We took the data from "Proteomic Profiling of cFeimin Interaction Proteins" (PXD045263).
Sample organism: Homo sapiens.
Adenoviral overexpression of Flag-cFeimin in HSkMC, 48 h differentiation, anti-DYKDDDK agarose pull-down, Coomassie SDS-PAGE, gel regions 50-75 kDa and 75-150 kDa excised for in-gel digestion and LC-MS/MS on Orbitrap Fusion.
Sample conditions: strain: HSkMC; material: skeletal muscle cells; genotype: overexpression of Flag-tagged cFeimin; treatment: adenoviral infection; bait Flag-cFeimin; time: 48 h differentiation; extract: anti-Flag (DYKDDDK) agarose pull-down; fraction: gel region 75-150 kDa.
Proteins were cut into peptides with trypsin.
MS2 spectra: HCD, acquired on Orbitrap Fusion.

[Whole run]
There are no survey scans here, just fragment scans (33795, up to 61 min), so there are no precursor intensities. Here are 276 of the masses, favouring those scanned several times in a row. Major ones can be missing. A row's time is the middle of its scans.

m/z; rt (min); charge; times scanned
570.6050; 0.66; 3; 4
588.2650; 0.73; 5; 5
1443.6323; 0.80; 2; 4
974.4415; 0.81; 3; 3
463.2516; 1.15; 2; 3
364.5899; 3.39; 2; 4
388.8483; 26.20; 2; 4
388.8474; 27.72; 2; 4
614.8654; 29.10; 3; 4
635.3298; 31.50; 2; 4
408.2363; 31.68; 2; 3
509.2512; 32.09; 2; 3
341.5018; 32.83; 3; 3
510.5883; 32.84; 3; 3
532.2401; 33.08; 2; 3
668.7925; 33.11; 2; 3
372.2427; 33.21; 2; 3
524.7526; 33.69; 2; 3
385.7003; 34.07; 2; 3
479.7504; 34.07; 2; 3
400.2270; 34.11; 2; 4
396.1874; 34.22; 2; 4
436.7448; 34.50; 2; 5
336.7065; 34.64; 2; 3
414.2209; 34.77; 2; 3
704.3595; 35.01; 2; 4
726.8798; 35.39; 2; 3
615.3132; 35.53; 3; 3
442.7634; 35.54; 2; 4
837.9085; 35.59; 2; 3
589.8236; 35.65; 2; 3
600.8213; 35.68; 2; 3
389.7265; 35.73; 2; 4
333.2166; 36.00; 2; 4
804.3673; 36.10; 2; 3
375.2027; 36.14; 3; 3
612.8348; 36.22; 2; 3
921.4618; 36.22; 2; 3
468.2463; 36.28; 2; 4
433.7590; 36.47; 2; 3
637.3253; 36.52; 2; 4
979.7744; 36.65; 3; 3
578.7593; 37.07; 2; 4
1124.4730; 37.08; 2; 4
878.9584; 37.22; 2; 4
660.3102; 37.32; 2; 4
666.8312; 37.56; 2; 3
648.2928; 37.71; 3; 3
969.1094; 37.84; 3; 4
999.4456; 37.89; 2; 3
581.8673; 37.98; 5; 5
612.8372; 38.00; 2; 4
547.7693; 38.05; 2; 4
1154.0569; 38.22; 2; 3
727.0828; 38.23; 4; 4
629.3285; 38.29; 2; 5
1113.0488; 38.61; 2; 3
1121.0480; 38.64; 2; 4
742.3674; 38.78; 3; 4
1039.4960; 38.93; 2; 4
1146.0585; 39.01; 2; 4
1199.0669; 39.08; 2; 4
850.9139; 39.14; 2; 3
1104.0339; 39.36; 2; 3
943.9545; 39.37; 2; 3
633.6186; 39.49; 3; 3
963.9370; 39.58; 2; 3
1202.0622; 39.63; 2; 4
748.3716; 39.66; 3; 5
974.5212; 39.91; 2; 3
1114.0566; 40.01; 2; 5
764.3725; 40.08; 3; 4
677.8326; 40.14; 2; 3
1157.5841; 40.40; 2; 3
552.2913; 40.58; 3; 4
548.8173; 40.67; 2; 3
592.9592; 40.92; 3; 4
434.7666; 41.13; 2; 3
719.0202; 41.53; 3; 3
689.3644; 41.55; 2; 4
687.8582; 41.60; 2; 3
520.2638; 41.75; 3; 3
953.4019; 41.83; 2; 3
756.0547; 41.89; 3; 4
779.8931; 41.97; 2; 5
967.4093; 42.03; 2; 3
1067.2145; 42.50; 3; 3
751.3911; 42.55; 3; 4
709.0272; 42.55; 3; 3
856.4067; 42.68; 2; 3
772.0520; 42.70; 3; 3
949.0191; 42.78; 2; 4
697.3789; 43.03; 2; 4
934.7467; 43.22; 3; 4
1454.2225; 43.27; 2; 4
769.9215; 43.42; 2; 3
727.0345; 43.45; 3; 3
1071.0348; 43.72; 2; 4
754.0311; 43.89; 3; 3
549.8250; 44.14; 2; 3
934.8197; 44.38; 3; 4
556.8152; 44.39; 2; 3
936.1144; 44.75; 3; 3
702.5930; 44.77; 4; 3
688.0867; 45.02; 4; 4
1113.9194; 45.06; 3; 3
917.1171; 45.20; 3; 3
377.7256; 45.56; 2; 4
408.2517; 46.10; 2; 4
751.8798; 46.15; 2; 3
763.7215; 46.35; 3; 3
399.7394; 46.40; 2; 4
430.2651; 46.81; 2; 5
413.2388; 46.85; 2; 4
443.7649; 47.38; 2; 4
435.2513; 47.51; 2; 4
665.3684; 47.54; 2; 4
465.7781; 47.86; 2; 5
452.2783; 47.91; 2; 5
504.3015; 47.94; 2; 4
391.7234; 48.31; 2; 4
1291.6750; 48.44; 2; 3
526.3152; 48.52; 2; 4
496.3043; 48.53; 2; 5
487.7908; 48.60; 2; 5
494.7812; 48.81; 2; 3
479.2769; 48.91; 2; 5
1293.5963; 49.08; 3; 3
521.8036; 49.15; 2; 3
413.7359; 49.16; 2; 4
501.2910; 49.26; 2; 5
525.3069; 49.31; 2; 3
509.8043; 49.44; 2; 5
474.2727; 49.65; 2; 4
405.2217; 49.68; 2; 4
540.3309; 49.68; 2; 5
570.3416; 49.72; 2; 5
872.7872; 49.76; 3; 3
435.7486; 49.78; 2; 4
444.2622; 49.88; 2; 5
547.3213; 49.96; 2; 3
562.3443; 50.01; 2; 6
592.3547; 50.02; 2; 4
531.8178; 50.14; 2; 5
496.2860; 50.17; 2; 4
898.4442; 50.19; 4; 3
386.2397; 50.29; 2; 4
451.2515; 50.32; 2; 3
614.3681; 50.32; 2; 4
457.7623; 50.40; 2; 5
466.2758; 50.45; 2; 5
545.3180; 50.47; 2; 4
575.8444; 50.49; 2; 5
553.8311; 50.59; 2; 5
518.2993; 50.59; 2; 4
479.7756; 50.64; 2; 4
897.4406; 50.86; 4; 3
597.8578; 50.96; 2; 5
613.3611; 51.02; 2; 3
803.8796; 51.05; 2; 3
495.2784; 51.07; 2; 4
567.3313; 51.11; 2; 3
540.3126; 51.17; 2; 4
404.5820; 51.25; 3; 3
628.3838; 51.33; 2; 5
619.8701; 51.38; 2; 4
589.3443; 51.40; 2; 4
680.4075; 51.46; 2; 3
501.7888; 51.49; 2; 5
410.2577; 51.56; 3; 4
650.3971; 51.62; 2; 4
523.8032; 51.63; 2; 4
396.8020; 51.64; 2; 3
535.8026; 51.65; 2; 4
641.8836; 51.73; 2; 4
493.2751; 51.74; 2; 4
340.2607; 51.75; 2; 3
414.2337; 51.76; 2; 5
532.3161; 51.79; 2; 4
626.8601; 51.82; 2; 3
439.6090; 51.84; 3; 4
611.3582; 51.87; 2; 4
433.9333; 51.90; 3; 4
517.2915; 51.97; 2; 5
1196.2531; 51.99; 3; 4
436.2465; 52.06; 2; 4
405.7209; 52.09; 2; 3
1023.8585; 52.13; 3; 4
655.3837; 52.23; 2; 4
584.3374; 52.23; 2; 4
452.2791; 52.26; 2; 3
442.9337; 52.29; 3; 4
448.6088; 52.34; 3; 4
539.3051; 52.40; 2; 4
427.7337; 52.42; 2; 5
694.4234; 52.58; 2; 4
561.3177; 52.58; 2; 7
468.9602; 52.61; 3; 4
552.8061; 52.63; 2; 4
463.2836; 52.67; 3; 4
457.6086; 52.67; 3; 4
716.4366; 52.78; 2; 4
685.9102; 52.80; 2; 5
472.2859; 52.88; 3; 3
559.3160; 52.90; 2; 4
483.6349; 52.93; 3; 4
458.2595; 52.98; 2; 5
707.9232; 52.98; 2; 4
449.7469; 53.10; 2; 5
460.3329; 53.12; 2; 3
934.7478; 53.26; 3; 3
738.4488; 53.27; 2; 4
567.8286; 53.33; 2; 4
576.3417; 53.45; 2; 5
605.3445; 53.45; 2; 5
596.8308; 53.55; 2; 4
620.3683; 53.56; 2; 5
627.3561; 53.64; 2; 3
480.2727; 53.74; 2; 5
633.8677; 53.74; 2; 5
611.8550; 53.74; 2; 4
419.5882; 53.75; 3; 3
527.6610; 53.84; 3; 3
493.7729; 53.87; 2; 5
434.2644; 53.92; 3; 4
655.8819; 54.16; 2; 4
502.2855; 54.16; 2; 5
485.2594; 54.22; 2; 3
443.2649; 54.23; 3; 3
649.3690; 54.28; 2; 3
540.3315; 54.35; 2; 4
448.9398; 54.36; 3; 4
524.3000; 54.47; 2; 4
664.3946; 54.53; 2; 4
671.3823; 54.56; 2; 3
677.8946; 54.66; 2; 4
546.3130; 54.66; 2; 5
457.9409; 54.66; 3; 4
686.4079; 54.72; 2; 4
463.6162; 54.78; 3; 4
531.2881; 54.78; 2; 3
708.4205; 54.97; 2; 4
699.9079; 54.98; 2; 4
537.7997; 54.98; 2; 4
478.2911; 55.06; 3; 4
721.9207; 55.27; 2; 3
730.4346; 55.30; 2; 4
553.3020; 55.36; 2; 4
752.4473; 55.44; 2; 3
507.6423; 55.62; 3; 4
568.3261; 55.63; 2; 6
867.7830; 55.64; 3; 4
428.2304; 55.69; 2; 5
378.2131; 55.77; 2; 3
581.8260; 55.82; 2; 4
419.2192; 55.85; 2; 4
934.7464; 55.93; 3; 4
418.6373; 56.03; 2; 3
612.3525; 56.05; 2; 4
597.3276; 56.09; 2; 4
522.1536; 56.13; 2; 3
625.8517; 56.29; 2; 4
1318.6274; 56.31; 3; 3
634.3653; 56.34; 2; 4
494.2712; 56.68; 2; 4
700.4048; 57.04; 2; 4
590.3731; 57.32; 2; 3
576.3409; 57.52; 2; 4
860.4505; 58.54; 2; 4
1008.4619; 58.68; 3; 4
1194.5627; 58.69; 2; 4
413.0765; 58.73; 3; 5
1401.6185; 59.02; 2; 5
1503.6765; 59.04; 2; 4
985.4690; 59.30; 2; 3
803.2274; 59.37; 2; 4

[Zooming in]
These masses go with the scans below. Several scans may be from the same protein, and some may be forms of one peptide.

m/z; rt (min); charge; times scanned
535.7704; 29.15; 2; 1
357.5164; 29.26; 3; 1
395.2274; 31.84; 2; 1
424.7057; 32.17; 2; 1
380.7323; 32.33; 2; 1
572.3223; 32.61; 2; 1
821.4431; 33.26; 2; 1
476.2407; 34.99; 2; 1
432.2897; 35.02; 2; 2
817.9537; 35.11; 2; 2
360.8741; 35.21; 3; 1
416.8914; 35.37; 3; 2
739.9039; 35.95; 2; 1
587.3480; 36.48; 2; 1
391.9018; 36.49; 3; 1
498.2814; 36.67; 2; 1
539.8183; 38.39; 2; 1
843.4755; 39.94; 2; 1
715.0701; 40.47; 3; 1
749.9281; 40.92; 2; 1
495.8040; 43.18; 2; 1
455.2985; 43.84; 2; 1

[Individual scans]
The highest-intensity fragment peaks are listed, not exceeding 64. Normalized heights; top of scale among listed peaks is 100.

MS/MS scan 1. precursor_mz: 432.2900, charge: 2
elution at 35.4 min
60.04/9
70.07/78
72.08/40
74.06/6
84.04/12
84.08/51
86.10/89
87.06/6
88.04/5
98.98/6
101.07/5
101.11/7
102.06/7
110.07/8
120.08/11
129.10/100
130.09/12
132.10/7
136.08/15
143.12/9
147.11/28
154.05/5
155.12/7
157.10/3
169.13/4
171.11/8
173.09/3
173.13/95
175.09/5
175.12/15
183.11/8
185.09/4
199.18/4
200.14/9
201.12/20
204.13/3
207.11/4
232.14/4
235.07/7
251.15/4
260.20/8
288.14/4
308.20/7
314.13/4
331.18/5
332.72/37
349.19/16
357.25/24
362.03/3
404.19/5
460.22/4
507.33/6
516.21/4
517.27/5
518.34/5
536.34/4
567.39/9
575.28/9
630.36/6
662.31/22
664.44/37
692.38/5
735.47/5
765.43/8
Peak labels: 70.07 imm P, 84.08 imm K-NH3, 86.10 imm L/I, 101.11 a1, 129.10 y1-H2O, 130.09 y1-NH3, 147.11 y1, 183.11 b2-NH3, 200.14 b2, 260.20 y2, 308.20 internal PPI, 332.72 y6++, 357.25 y3, 507.33 b5, 518.34 internal PPIPL, 567.39 y5, 664.44 y6, 735.47 y7
Candidate peptides: {"KAPPIPLK": "near certain"}

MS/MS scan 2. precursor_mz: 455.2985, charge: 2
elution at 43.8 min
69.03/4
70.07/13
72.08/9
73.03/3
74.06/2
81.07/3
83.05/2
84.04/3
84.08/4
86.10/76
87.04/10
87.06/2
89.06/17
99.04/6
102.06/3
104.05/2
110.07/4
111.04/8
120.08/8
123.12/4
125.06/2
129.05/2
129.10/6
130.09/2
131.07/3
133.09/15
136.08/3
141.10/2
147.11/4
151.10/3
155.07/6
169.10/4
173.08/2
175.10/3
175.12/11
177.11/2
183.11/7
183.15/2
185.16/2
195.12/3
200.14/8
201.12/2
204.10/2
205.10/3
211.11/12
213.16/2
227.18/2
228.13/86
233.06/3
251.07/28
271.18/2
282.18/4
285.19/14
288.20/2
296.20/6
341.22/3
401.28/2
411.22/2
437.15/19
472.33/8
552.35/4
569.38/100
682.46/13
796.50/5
Peak labels: 70.07 imm P, 86.10 imm L/I, 87.06 imm N, 141.10 internal PA-CO, 169.10 internal PA, 175.12 y1, 200.14 a2, 211.11 b2-NH3, 227.18 internal IL, 228.13 b2, 271.18 y2-NH3, 282.18 internal IPA, 285.19 y5++, 288.20 y2, 341.22 b3, 401.28 y3, 472.33 y4, 552.35 y5-NH3, 569.38 y5, 682.46 y6, 796.50 y7
Candidate peptides: {"LNIPAILR": "near certain"}

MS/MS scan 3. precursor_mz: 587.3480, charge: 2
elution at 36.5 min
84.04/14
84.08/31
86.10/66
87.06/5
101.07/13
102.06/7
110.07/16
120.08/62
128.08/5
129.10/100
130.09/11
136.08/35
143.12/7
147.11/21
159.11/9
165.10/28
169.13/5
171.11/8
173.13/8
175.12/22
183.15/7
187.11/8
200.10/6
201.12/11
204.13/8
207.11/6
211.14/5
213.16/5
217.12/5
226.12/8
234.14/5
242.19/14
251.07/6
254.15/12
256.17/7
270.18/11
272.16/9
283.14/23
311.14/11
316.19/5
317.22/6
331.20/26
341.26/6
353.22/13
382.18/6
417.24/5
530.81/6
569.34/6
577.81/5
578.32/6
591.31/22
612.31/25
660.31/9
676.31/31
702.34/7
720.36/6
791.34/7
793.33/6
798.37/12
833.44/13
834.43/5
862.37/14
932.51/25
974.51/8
Peak labels: 84.04 imm E-H2O, 84.08 imm K-NH3, 86.10 imm L/I, 102.06 imm E, 129.10 y1-H2O, 130.09 y1-NH3, 136.08 imm Y, 147.11 y1, 217.12 y2-NH3, 234.14 y2, 242.19 b2, 331.20 y3, 341.26 b3, 530.81 y9++, 591.31 y5, 720.36 y6, 833.44 y7, 932.51 y8
Candidate peptides: {"LKVLEPYPSK": "near certain"}

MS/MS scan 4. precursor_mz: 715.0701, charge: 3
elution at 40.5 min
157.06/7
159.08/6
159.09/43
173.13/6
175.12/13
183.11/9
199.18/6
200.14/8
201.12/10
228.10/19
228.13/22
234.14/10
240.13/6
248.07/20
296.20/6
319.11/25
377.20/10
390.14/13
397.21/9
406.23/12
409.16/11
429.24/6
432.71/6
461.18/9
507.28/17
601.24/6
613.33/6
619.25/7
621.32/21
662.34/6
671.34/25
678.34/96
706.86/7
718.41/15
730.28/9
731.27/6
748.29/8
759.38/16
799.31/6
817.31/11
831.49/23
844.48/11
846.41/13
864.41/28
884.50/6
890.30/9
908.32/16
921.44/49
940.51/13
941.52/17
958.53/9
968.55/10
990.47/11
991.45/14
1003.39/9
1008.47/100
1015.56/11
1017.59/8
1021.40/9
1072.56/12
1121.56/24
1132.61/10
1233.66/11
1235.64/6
Peak labels: 200.14 a2, 228.13 b2, 377.20 y3, 718.41 y6, 831.49 y7, 844.48 y15++, 1015.56 y18++, 1017.59 y9, 1132.61 y10, 1233.66 y11
Candidate peptides: {"INLDKLNVTDSVINKVTEK": "very likely"}

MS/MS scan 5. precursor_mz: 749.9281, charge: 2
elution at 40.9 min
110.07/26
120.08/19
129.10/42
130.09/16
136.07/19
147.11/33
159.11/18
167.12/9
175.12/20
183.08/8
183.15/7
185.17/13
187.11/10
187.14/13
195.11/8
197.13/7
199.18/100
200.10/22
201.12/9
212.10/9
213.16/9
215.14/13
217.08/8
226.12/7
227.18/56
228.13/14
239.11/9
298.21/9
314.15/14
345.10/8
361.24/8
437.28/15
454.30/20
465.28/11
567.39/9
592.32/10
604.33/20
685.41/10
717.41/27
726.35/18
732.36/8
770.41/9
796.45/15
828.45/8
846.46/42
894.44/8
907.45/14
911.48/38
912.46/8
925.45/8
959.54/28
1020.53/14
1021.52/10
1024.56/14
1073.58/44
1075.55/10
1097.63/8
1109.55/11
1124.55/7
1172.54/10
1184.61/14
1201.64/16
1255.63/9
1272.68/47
Peak labels: 129.10 y1-H2O, 130.09 y1-NH3, 147.11 y1, 187.14 internal TI-CO, 197.13 internal TI-H2O, 199.18 a2, 200.10 internal AQ, 215.14 internal TI, 227.18 b2, 228.13 internal NL, 298.21 b3, 314.15 internal AQN, 361.24 y3, 592.32 y10-H2O++, 604.33 y5, 717.41 y6, 828.45 y7-H2O, 846.46 y7, 959.54 y8, 1073.58 y9, 1184.61 y10-NH3, 1201.64 y10, 1272.68 y11
Candidate peptides: {"LIAQNLELNETIK": "near certain"}

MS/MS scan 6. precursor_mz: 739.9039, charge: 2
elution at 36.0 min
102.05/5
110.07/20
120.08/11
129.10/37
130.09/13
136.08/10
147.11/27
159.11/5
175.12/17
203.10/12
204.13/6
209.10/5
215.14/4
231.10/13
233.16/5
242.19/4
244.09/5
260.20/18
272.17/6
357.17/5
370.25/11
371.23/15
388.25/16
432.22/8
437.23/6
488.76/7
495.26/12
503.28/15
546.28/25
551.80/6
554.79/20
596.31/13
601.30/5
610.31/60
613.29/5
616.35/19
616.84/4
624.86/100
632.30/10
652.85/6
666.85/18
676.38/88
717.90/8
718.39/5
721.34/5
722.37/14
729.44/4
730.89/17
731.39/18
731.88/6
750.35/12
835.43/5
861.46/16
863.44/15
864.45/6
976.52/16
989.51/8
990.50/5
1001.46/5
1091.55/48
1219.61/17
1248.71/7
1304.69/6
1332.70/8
Peak labels: 102.05 imm E, 110.07 imm H, 129.10 y1-H2O, 130.09 y1-NH3, 147.11 y1, 203.10 a2, 231.10 b2, 242.19 y2-H2O, 244.09 internal DQ, 260.20 y2, 357.17 internal LDQ, 370.25 y3-H2O, 371.23 y3-NH3, 388.25 y3, 432.22 b7++, 488.76 b8++, 503.28 y4, 546.28 b9++, 601.30 b10-H2O++, 610.31 b10++, 613.29 b5, 624.86 y10++, 666.85 b11++, 729.44 y6, 730.89 parent-H2O++, 731.39 parent-NH3++, 750.35 b6, 863.44 b7, 976.52 b8, 1091.55 b9, 1219.61 b10, 1248.71 y10, 1304.69 a11, 1332.70 b11
Candidate peptides: {"TEPREHLLDQLK": "near certain"}

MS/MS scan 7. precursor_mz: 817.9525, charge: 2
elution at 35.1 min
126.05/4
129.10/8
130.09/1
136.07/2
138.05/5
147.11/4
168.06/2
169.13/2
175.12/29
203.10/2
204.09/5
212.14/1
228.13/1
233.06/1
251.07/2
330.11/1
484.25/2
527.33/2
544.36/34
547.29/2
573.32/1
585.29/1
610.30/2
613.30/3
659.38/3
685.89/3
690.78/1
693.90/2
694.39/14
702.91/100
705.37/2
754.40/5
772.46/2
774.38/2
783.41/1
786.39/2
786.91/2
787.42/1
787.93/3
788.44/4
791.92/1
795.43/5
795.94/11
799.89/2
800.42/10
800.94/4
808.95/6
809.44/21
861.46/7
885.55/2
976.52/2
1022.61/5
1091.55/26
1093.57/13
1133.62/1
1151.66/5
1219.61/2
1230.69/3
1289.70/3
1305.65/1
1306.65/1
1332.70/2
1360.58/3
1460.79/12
Compared with scan 6, the neutral mass is about 156.10 Da heavier. The peaks in common include that scan's b5, b8, b9, b10, b10++ and b11. Shifted by that mass, divided by the ion's charge: that scan's y3 to 544.36 (y4 here), y4 to 659.38 (y5 here), y6 to 885.55 (y7 here), y10++ to 702.91 (y11++ here).
Peak labels: 175.12 y1, 203.10 a2, 484.25 b4, 527.33 y4-NH3, 544.36 y4, 585.29 a5, 610.30 b10++, 613.30 b5, 659.38 y5, 693.90 y11-H2O++, 694.39 y11-NH3++, 702.91 y11++, 772.46 y6, 808.95 parent-H2O++, 809.44 parent-NH3++, 885.55 y7, 976.52 b8, 1022.61 y8, 1091.55 b9, 1133.62 y9-H2O, 1151.66 y9, 1219.61 b10, 1332.70 b11, 1460.79 b12
Candidate peptides: {"TEPREHLLDQLKR": "near certain"}

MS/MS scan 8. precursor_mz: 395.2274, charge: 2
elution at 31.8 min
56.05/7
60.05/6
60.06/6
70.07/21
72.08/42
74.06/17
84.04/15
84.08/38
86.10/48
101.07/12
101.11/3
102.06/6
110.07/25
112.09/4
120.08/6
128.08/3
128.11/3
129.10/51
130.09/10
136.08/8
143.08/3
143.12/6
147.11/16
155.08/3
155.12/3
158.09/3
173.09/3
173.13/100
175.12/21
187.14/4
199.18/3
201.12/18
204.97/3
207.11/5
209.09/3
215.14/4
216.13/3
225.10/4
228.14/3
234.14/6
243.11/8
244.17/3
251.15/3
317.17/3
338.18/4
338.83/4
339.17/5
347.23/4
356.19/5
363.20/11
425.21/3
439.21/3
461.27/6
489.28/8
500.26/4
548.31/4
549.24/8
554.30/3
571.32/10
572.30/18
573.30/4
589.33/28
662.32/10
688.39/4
Peak labels: 60.05 imm S, 72.08 imm V, 74.06 a1, 84.04 imm Q-NH3, 84.08 imm K-NH3, 86.10 imm L/I, 101.07 imm Q, 101.11 imm K, 129.10 y1-H2O, 130.09 y1-NH3, 147.11 y1, 173.13 a2, 201.12 b2, 216.13 y2-H2O, 228.14 internal VQ, 234.14 y2, 243.11 internal QN, 347.23 y3, 356.19 internal QNL, 425.21 b4-H2O, 461.27 y4, 571.32 y5-H2O, 572.30 y5-NH3, 589.33 y5
Candidate peptides: {"TVQNLSK": "near certain"}

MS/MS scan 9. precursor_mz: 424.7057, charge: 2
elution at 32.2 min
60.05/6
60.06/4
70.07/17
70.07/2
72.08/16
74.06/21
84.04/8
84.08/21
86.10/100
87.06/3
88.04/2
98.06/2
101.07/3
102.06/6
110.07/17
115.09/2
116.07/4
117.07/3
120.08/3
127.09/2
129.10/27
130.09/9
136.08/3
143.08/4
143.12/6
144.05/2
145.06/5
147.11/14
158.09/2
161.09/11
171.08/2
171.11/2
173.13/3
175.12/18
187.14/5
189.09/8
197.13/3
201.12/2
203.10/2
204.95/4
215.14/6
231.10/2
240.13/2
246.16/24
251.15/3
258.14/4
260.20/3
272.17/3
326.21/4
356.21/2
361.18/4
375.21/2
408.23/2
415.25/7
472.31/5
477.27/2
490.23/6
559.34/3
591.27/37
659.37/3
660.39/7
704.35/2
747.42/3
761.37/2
Peak labels: 60.05 a1, 74.06 imm T, 84.04 imm E-H2O, 86.10 imm L/I, 88.04 imm D, 102.06 imm E, 117.07 a2, 143.12 internal GI-CO, 145.06 b2, 158.09 y1-NH3, 171.11 internal GI, 175.12 y1, 187.14 internal IT-CO, 197.13 internal IT-H2O, 203.10 internal TE-CO, 215.14 internal IT, 231.10 internal TE, 240.13 b3-H2O, 246.16 y2, 258.14 b3, 361.18 y3, 490.23 y4, 591.27 y5, 704.35 y6, 761.37 y7
Candidate peptides: {"SGITEDAR": "very likely"}

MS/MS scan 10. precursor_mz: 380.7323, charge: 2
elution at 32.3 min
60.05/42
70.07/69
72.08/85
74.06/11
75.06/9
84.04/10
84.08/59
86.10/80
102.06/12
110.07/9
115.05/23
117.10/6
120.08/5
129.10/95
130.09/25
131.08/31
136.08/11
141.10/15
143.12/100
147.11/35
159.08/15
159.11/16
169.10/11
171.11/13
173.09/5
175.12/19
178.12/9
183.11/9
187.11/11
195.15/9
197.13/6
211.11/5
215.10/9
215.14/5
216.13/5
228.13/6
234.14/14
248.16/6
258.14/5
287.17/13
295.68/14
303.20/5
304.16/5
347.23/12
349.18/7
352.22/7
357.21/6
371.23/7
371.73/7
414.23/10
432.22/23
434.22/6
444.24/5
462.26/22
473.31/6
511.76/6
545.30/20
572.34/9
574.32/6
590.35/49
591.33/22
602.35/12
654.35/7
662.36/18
Peak labels: 60.05 imm S, 84.08 imm K-NH3, 86.10 imm L/I, 129.10 y1-H2O, 130.09 y1-NH3, 143.12 a2, 147.11 y1, 171.11 b2, 216.13 y2-H2O, 234.14 y2, 287.17 y5-NH3++, 295.68 y5++, 347.23 y3, 352.22 y6++, 357.21 internal IKD, 414.23 b4, 444.24 y4-H2O, 462.26 y4, 572.34 y5-H2O, 590.35 y5
Candidate peptides: {"GIKDLSK": "near certain"}

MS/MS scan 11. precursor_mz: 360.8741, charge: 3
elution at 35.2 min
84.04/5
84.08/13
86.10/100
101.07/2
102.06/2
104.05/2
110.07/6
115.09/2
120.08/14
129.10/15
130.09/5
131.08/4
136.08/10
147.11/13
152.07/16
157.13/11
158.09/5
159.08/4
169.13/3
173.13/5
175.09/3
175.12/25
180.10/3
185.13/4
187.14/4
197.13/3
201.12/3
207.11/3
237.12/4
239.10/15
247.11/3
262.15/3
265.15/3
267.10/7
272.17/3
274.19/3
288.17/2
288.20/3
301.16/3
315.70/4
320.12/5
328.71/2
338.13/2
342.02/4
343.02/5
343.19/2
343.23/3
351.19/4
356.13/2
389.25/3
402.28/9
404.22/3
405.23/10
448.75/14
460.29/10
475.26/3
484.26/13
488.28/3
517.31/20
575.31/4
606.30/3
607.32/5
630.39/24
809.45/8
Peak labels: 84.04 imm E-H2O, 84.08 imm K-NH3, 86.10 imm L/I, 102.06 imm E, 110.07 imm H, 129.10 y1-H2O, 130.09 y1-NH3, 147.11 y1, 157.13 a2, 185.13 b2, 448.75 y7++, 475.26 y8-H2O++, 484.26 y8++
Candidate peptides: {"LAHEIE(cam)ALK": "long shot", "LAH(cam)EIEALK": "long shot", "LAHE(cam)IEALK": "long shot"}
The peaks do not settle the modification site.

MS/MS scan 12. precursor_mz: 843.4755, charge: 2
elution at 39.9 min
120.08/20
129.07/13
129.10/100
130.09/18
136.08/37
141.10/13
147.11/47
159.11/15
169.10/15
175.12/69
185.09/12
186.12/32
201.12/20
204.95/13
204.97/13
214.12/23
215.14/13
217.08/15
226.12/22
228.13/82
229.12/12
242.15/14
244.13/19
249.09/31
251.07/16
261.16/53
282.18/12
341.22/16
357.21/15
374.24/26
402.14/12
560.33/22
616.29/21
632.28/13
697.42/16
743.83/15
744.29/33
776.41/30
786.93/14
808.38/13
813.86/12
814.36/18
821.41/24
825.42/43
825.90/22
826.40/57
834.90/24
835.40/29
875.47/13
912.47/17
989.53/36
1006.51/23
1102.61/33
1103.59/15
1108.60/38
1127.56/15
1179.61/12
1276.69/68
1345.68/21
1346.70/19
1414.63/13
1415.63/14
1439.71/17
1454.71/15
Compared with scan 4, the neutral mass is about 457.25 Da lighter. The peaks in common include scan 4's b2. Shifted by that mass, divided by the ion's charge: that scan's y6 to 261.16 (y2 here), y7 to 374.24 (y3 here), y9 to 560.33 (y5 here), y11 to 776.41 (y7 here), y18++ to 786.93 (y14++ here).
Peak labels: 129.10 y1-H2O, 130.09 y1-NH3, 147.11 y1, 228.13 b2, 244.13 y2-NH3, 261.16 y2, 341.22 b3, 357.21 y3-NH3, 374.24 y3, 560.33 y5, 697.42 b6, 776.41 y7, 786.93 y14++, 875.47 y8, 989.53 y9, 1102.61 y10, 1108.60 b10-H2O
Candidate peptides: {"INLDKLNVTDSVINK": "near certain"}

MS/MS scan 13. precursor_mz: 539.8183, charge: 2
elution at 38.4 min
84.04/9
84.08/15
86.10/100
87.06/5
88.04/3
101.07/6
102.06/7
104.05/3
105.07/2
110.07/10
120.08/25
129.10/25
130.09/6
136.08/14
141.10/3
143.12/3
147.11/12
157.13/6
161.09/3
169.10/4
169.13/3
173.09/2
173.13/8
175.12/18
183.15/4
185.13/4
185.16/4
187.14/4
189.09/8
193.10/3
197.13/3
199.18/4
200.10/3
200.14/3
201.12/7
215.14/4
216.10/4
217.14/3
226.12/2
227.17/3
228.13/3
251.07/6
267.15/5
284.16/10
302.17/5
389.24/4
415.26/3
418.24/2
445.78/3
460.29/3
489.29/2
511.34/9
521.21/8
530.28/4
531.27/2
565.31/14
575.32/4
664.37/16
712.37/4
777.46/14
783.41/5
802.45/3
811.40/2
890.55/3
Peak labels: 84.08 imm K-NH3, 86.10 imm L/I, 88.04 imm D, 120.08 imm F, 161.09 a2, 173.13 internal SI-CO, 175.12 y1, 189.09 b2, 199.18 internal IL-CO, 201.12 internal SI, 227.17 internal IL, 284.16 b3-H2O, 302.17 b3, 389.24 y6++, 415.26 b4, 418.24 y3, 445.78 y7++, 489.29 y8++, 565.31 y4, 664.37 y5, 777.46 y6, 890.55 y7
Candidate peptides: {"TSILVFKDR": "near certain"}

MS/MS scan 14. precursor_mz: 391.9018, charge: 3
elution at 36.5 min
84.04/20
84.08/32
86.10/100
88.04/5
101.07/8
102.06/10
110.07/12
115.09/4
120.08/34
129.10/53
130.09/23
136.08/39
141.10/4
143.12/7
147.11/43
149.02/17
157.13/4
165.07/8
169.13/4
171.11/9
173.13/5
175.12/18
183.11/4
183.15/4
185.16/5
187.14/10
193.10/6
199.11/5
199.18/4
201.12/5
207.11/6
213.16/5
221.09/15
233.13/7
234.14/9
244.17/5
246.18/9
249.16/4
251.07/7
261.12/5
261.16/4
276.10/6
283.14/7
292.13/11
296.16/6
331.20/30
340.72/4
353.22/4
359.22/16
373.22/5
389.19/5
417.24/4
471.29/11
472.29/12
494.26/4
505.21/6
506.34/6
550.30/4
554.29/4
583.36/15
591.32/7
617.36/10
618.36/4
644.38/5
The same neutral mass as scan 3, at another charge and at about the same time. The peaks in common include that scan's y1, y2, y3 and y5.
Peak labels: 84.04 imm E-H2O, 84.08 imm K-NH3, 86.10 imm L/I, 102.06 imm E, 129.10 y1-H2O, 130.09 y1-NH3, 136.08 imm Y, 147.11 y1, 234.14 y2, 296.16 y5++, 331.20 y3, 340.72 b6++, 494.26 y4, 591.32 y5
Candidate peptides: {"LKVLEPYPSK": "near certain"}

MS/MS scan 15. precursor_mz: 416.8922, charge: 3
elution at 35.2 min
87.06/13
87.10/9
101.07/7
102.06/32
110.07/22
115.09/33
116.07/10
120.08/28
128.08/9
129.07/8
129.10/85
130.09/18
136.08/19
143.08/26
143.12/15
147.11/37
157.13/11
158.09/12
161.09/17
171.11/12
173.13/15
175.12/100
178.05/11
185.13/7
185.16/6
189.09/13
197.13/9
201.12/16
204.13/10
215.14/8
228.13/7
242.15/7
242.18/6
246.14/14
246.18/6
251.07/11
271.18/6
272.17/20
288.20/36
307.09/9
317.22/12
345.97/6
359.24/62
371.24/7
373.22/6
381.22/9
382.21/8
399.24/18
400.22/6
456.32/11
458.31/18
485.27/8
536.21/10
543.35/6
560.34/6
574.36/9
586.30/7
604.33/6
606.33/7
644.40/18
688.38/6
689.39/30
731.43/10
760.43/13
Peak labels: 87.06 imm N, 102.06 imm E, 129.10 y1-H2O, 130.09 y1-NH3, 147.11 y1, 215.14 a2, 242.18 y2-H2O, 317.22 y3, 382.21 y7++, 485.27 b4
Candidate peptides: {"LENKM(ox)EGIGLK at M+1": "long shot"}

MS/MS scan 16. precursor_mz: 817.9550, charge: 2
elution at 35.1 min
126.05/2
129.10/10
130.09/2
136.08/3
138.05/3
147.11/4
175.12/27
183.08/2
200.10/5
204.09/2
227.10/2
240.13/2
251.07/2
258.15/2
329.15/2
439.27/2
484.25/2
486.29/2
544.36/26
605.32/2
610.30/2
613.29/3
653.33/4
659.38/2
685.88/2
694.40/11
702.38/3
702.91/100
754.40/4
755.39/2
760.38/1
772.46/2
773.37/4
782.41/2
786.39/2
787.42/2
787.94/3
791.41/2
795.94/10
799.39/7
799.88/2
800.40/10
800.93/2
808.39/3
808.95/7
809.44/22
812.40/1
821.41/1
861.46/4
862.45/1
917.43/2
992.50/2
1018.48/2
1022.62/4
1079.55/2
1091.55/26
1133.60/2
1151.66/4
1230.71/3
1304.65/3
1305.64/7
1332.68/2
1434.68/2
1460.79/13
Same precursor as scan 7 and at about the same time. Recurring here: that scan's b12, y1, y4, y5, y6, y8, y9 and y11++.
Peak labels: 175.12 y1, 227.10 internal EP, 484.25 b4, 544.36 y4, 610.30 b10++, 613.29 b5, 659.38 y5, 694.40 y11-NH3++, 702.91 y11++, 772.46 y6, 808.95 parent-H2O++, 809.44 parent-NH3++, 1022.62 y8, 1091.55 b9, 1151.66 y9, 1332.68 b11, 1460.79 b12
Candidate peptides: {"TEPREHLLDQLKR": "near certain"}

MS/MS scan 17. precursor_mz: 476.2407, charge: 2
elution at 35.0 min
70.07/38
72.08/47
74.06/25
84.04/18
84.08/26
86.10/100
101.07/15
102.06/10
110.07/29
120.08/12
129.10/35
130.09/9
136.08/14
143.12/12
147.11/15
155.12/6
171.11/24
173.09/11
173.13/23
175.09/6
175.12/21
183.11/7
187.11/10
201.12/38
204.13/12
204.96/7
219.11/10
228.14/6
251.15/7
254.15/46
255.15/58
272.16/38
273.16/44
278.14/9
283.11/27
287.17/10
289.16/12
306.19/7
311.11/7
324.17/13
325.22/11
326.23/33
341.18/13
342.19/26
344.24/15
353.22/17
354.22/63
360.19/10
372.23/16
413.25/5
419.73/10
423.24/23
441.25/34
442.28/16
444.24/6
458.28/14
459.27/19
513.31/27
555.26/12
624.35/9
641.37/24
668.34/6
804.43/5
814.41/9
Peak labels: 70.07 imm P, 84.04 imm Q-NH3, 86.10 imm L/I, 101.07 imm Q, 136.08 imm Y, 175.12 y1, 283.11 a2, 311.11 b2, 444.24 parent-CH4SO++, 513.31 y4, 624.35 y5-NH3, 641.37 y5, 804.43 y6
Candidate peptides: {"M(ox)YQIPQR": "very likely"}

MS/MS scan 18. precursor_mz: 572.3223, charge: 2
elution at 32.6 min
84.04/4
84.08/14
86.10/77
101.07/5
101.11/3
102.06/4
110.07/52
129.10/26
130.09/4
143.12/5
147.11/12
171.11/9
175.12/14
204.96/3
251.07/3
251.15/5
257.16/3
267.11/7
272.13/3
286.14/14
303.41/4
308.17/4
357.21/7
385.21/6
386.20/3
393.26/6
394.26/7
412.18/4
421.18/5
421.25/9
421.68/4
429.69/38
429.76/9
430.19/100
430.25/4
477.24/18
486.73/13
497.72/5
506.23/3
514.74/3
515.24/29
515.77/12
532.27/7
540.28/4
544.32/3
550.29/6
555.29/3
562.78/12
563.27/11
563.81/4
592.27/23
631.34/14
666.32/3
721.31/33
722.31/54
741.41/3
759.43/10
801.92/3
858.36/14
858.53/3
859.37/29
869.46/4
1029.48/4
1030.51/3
Peak labels: 84.04 imm E-H2O, 84.08 imm K-NH3, 86.10 imm L/I, 101.07 imm Q, 101.11 imm K, 102.06 imm E, 129.10 y1-H2O, 130.09 y1-NH3, 143.12 a2, 147.11 y1, 171.11 b2, 257.16 y2-H2O, 286.14 b3, 357.21 a4, 385.21 b4, 386.20 y3-NH3, 429.76 y7++, 515.24 y4-NH3, 515.77 y9++, 532.27 y4, 563.81 parent-NH3++, 631.34 y5, 741.41 b7, 759.43 y6, 869.46 b8
Candidate peptides: {"LGDVKVEQQK": "near certain"}

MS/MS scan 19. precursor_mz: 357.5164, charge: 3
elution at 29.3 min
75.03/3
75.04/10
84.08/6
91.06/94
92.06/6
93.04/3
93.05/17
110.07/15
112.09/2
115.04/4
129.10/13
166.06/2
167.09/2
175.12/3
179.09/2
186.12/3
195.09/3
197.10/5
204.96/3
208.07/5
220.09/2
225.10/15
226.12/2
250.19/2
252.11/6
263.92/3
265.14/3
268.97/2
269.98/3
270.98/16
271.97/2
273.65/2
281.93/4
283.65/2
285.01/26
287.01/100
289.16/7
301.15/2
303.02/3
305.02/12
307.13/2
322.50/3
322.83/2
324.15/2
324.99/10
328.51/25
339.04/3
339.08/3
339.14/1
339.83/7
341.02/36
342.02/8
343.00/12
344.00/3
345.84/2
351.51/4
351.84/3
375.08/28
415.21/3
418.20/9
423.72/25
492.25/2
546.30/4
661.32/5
Peak labels: 84.08 imm K-NH3, 110.07 imm H, 112.09 imm R-NH3, 175.12 y1, 197.10 a2, 225.10 b2, 265.14 y4-NH3++, 273.65 y4++, 289.16 y2, 328.51 y8+++, 351.51 parent-H2O+++, 351.84 parent-NH3+++, 415.21 y7-NH3++, 418.20 y3, 423.72 y7++, 492.25 y8++, 546.30 y4, 661.32 y5
Candidate peptides: {"SHGKDKENR": "near certain"}

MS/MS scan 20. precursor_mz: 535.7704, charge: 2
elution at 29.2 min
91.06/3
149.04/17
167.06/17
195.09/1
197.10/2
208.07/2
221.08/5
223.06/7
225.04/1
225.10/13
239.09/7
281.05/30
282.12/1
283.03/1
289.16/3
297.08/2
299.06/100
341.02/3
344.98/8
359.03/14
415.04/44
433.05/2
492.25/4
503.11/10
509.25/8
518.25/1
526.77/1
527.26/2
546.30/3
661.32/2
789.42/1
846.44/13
Same neutral mass as scan 19, at another charge and at about the same time. The peaks in common include scan 19's b2, y2, y4, y5 and y8++.
Peak labels: 197.10 a2, 225.10 b2, 282.12 b3, 289.16 y2, 492.25 y8++, 526.77 parent-H2O++, 527.26 parent-NH3++, 546.30 y4, 661.32 y5, 789.42 y6, 846.44 y7
Candidate peptides: {"SHGKDKENR": "very likely"}

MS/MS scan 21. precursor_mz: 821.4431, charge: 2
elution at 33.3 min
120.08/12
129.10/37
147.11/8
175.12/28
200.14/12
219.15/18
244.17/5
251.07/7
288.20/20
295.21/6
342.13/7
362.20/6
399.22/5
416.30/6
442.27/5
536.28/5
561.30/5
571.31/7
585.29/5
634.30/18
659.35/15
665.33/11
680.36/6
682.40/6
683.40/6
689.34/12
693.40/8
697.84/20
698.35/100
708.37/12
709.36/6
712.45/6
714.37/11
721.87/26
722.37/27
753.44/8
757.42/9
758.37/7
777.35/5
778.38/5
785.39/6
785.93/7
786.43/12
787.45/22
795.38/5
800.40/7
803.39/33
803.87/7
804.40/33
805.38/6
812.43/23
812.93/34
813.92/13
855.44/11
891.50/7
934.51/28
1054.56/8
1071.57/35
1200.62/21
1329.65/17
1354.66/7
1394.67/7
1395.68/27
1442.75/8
Peak labels: 120.08 imm F, 175.12 y1, 200.14 b2, 288.20 y2, 295.21 b3-H2O, 442.27 b4, 536.28 y8++, 571.31 b5, 659.35 y5, 665.33 y10++, 708.37 b6, 721.87 y11++, 722.37 y11++ iso1, 785.93 y12++, 786.43 y12++ iso1, 787.45 y6, 812.43 parent-H2O++, 812.93 parent-NH3++, 855.44 b7, 934.51 y7, 1054.56 y8-NH3, 1071.57 y8, 1200.62 y9, 1329.65 y10, 1354.66 b11, 1442.75 y11
Candidate peptides: {"AKLEEHFKNQELR": "near certain"}

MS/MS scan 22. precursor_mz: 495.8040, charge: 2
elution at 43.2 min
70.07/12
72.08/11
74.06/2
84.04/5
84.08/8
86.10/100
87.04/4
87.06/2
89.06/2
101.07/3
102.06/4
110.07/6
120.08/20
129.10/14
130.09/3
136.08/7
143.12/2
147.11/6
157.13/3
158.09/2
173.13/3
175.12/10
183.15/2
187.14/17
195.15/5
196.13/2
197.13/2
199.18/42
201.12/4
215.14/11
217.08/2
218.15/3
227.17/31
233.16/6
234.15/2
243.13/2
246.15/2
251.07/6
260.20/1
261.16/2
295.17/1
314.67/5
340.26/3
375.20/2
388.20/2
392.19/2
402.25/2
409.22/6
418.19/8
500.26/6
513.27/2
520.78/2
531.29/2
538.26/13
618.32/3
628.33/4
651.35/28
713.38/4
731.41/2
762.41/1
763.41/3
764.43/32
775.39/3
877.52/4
Peak labels: 84.04 imm E-H2O, 86.10 imm L/I, 102.06 imm E, 136.08 imm Y, 158.09 y1-NH3, 175.12 y1, 199.18 a2, 215.14 internal LE-CO, 227.17 b2, 243.13 internal LE, 246.15 y2, 340.26 b3, 392.19 y3-NH3, 409.22 y3, 538.26 y4, 651.35 y5, 764.43 y6, 877.52 y7
Candidate peptides: {"LLILEYAR": "near certain"}

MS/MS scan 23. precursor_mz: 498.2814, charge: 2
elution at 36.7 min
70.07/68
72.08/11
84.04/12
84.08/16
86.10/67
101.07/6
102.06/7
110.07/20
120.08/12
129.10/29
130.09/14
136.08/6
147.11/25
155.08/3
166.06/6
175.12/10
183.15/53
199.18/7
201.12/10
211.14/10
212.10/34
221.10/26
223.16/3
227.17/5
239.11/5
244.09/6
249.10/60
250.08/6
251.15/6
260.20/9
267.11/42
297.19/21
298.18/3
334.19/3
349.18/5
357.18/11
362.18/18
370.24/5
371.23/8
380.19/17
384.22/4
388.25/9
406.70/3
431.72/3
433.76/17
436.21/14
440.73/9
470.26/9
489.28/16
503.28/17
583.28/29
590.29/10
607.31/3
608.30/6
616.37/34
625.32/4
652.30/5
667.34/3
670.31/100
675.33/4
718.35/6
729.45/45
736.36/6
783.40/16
Relative to scan 6, this peptide measures about 483.25 Da lighter. The peaks in common include that scan's y1, y2, y3, y4 and y6. Shifted by that mass: that scan's b6 to 267.11 (b2 here), b7 to 380.19 (b3 here), b9 to 608.30 (b5 here), b10 to 736.36 (b6 here).
Peak labels: 84.04 imm E-H2O, 84.08 imm K-NH3, 86.10 imm L/I, 101.07 imm Q, 102.06 a1, 110.07 imm H, 129.10 y1-H2O, 130.09 y1-NH3, 147.11 y1, 199.18 internal LL-CO, 223.16 internal HL-CO, 227.17 internal LL, 239.11 a2, 244.09 internal DQ, 249.10 b2-H2O, 251.15 internal HL, 260.20 y2, 267.11 b2, 357.18 internal LDQ, 362.18 b3-H2O, 370.24 y3-H2O, 371.23 y3-NH3, 380.19 b3, 388.25 y3, 433.76 y7++, 470.26 internal LLDQ, 489.28 parent-H2O++, 503.28 y4, 590.29 b5-H2O, 608.30 b5, 616.37 y5, 718.35 b6-H2O, 729.45 y6, 736.36 b6
Candidate peptides: {"EHLLDQLK": "near certain"}

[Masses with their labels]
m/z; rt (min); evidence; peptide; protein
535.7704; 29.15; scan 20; SHGKDKENR; KIF11
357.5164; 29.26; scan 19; SHGKDKENR; KIF11
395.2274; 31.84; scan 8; TVQNLSK; MGA
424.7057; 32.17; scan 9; SGITEDAR; MGA
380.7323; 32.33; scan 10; GIKDLSK; LARS1 (or a close relative)
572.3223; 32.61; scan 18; LGDVKVEQQK; MGA
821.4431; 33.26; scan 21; AKLEEHFKNQELR; IPO5
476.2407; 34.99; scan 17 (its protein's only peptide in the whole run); M(ox)YQIPQR; KIF1B (rests on one peptide)
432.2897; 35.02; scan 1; KAPPIPLK; MGA
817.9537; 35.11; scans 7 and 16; TEPREHLLDQLKR; KIF11
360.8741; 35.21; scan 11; LAHEIE(cam)ALK (only a guess); NRDC, if the peptide is right
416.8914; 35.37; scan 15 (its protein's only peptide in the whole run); LENKM(ox)EGIGLK at M+1 (only a guess); ARL6IP5, if the peptide is right (rests on one peptide)
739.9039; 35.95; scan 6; TEPREHLLDQLK; KIF11
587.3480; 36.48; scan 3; LKVLEPYPSK; LARS1
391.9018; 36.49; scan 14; LKVLEPYPSK; LARS1
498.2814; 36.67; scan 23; EHLLDQLK; KIF11
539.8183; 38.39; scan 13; TSILVFKDR; RIOK1
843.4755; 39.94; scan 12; INLDKLNVTDSVINK; RIOK1
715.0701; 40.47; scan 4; INLDKLNVTDSVINKVTEK; RIOK1
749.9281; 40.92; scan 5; LIAQNLELNETIK; KIF11
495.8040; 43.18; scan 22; LLILEYAR; NRDC
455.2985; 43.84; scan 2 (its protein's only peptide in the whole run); LNIPAILR; PHF14 (rests on one peptide)

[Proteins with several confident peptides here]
- Scans 1, 8, 9 and 18: 4 peptides of MAX gene-associated protein (MGA, Q8IWI9). These scans cover residues 2097-2103, 2109-2118, 2228-2235 and 2397-2404 of its 3065 residues.
- Scans 3, 10 and 14: 2 peptides of Leucine--tRNA ligase, cytoplasmic (LARS1, Q9P2J5). These scans cover residues 269-278 and 1106-1112 of its 1176 residues. 1 of the peptides could also come from a close relative.
- Scans 4, 12 and 13: 3 peptides of Serine/threonine-protein kinase RIO1 (RIOK1, Q9BRS2). These scans cover residues 120-138 and 212-220 of its 568 residues.
- Scans 5, 6, 7, 16, 19, 20 and 23: 5 peptides of Kinesin-like protein KIF11 (KIF11, P52732). These scans cover residues 891-903, 941-953 and 1017-1025 of its 1056 residues.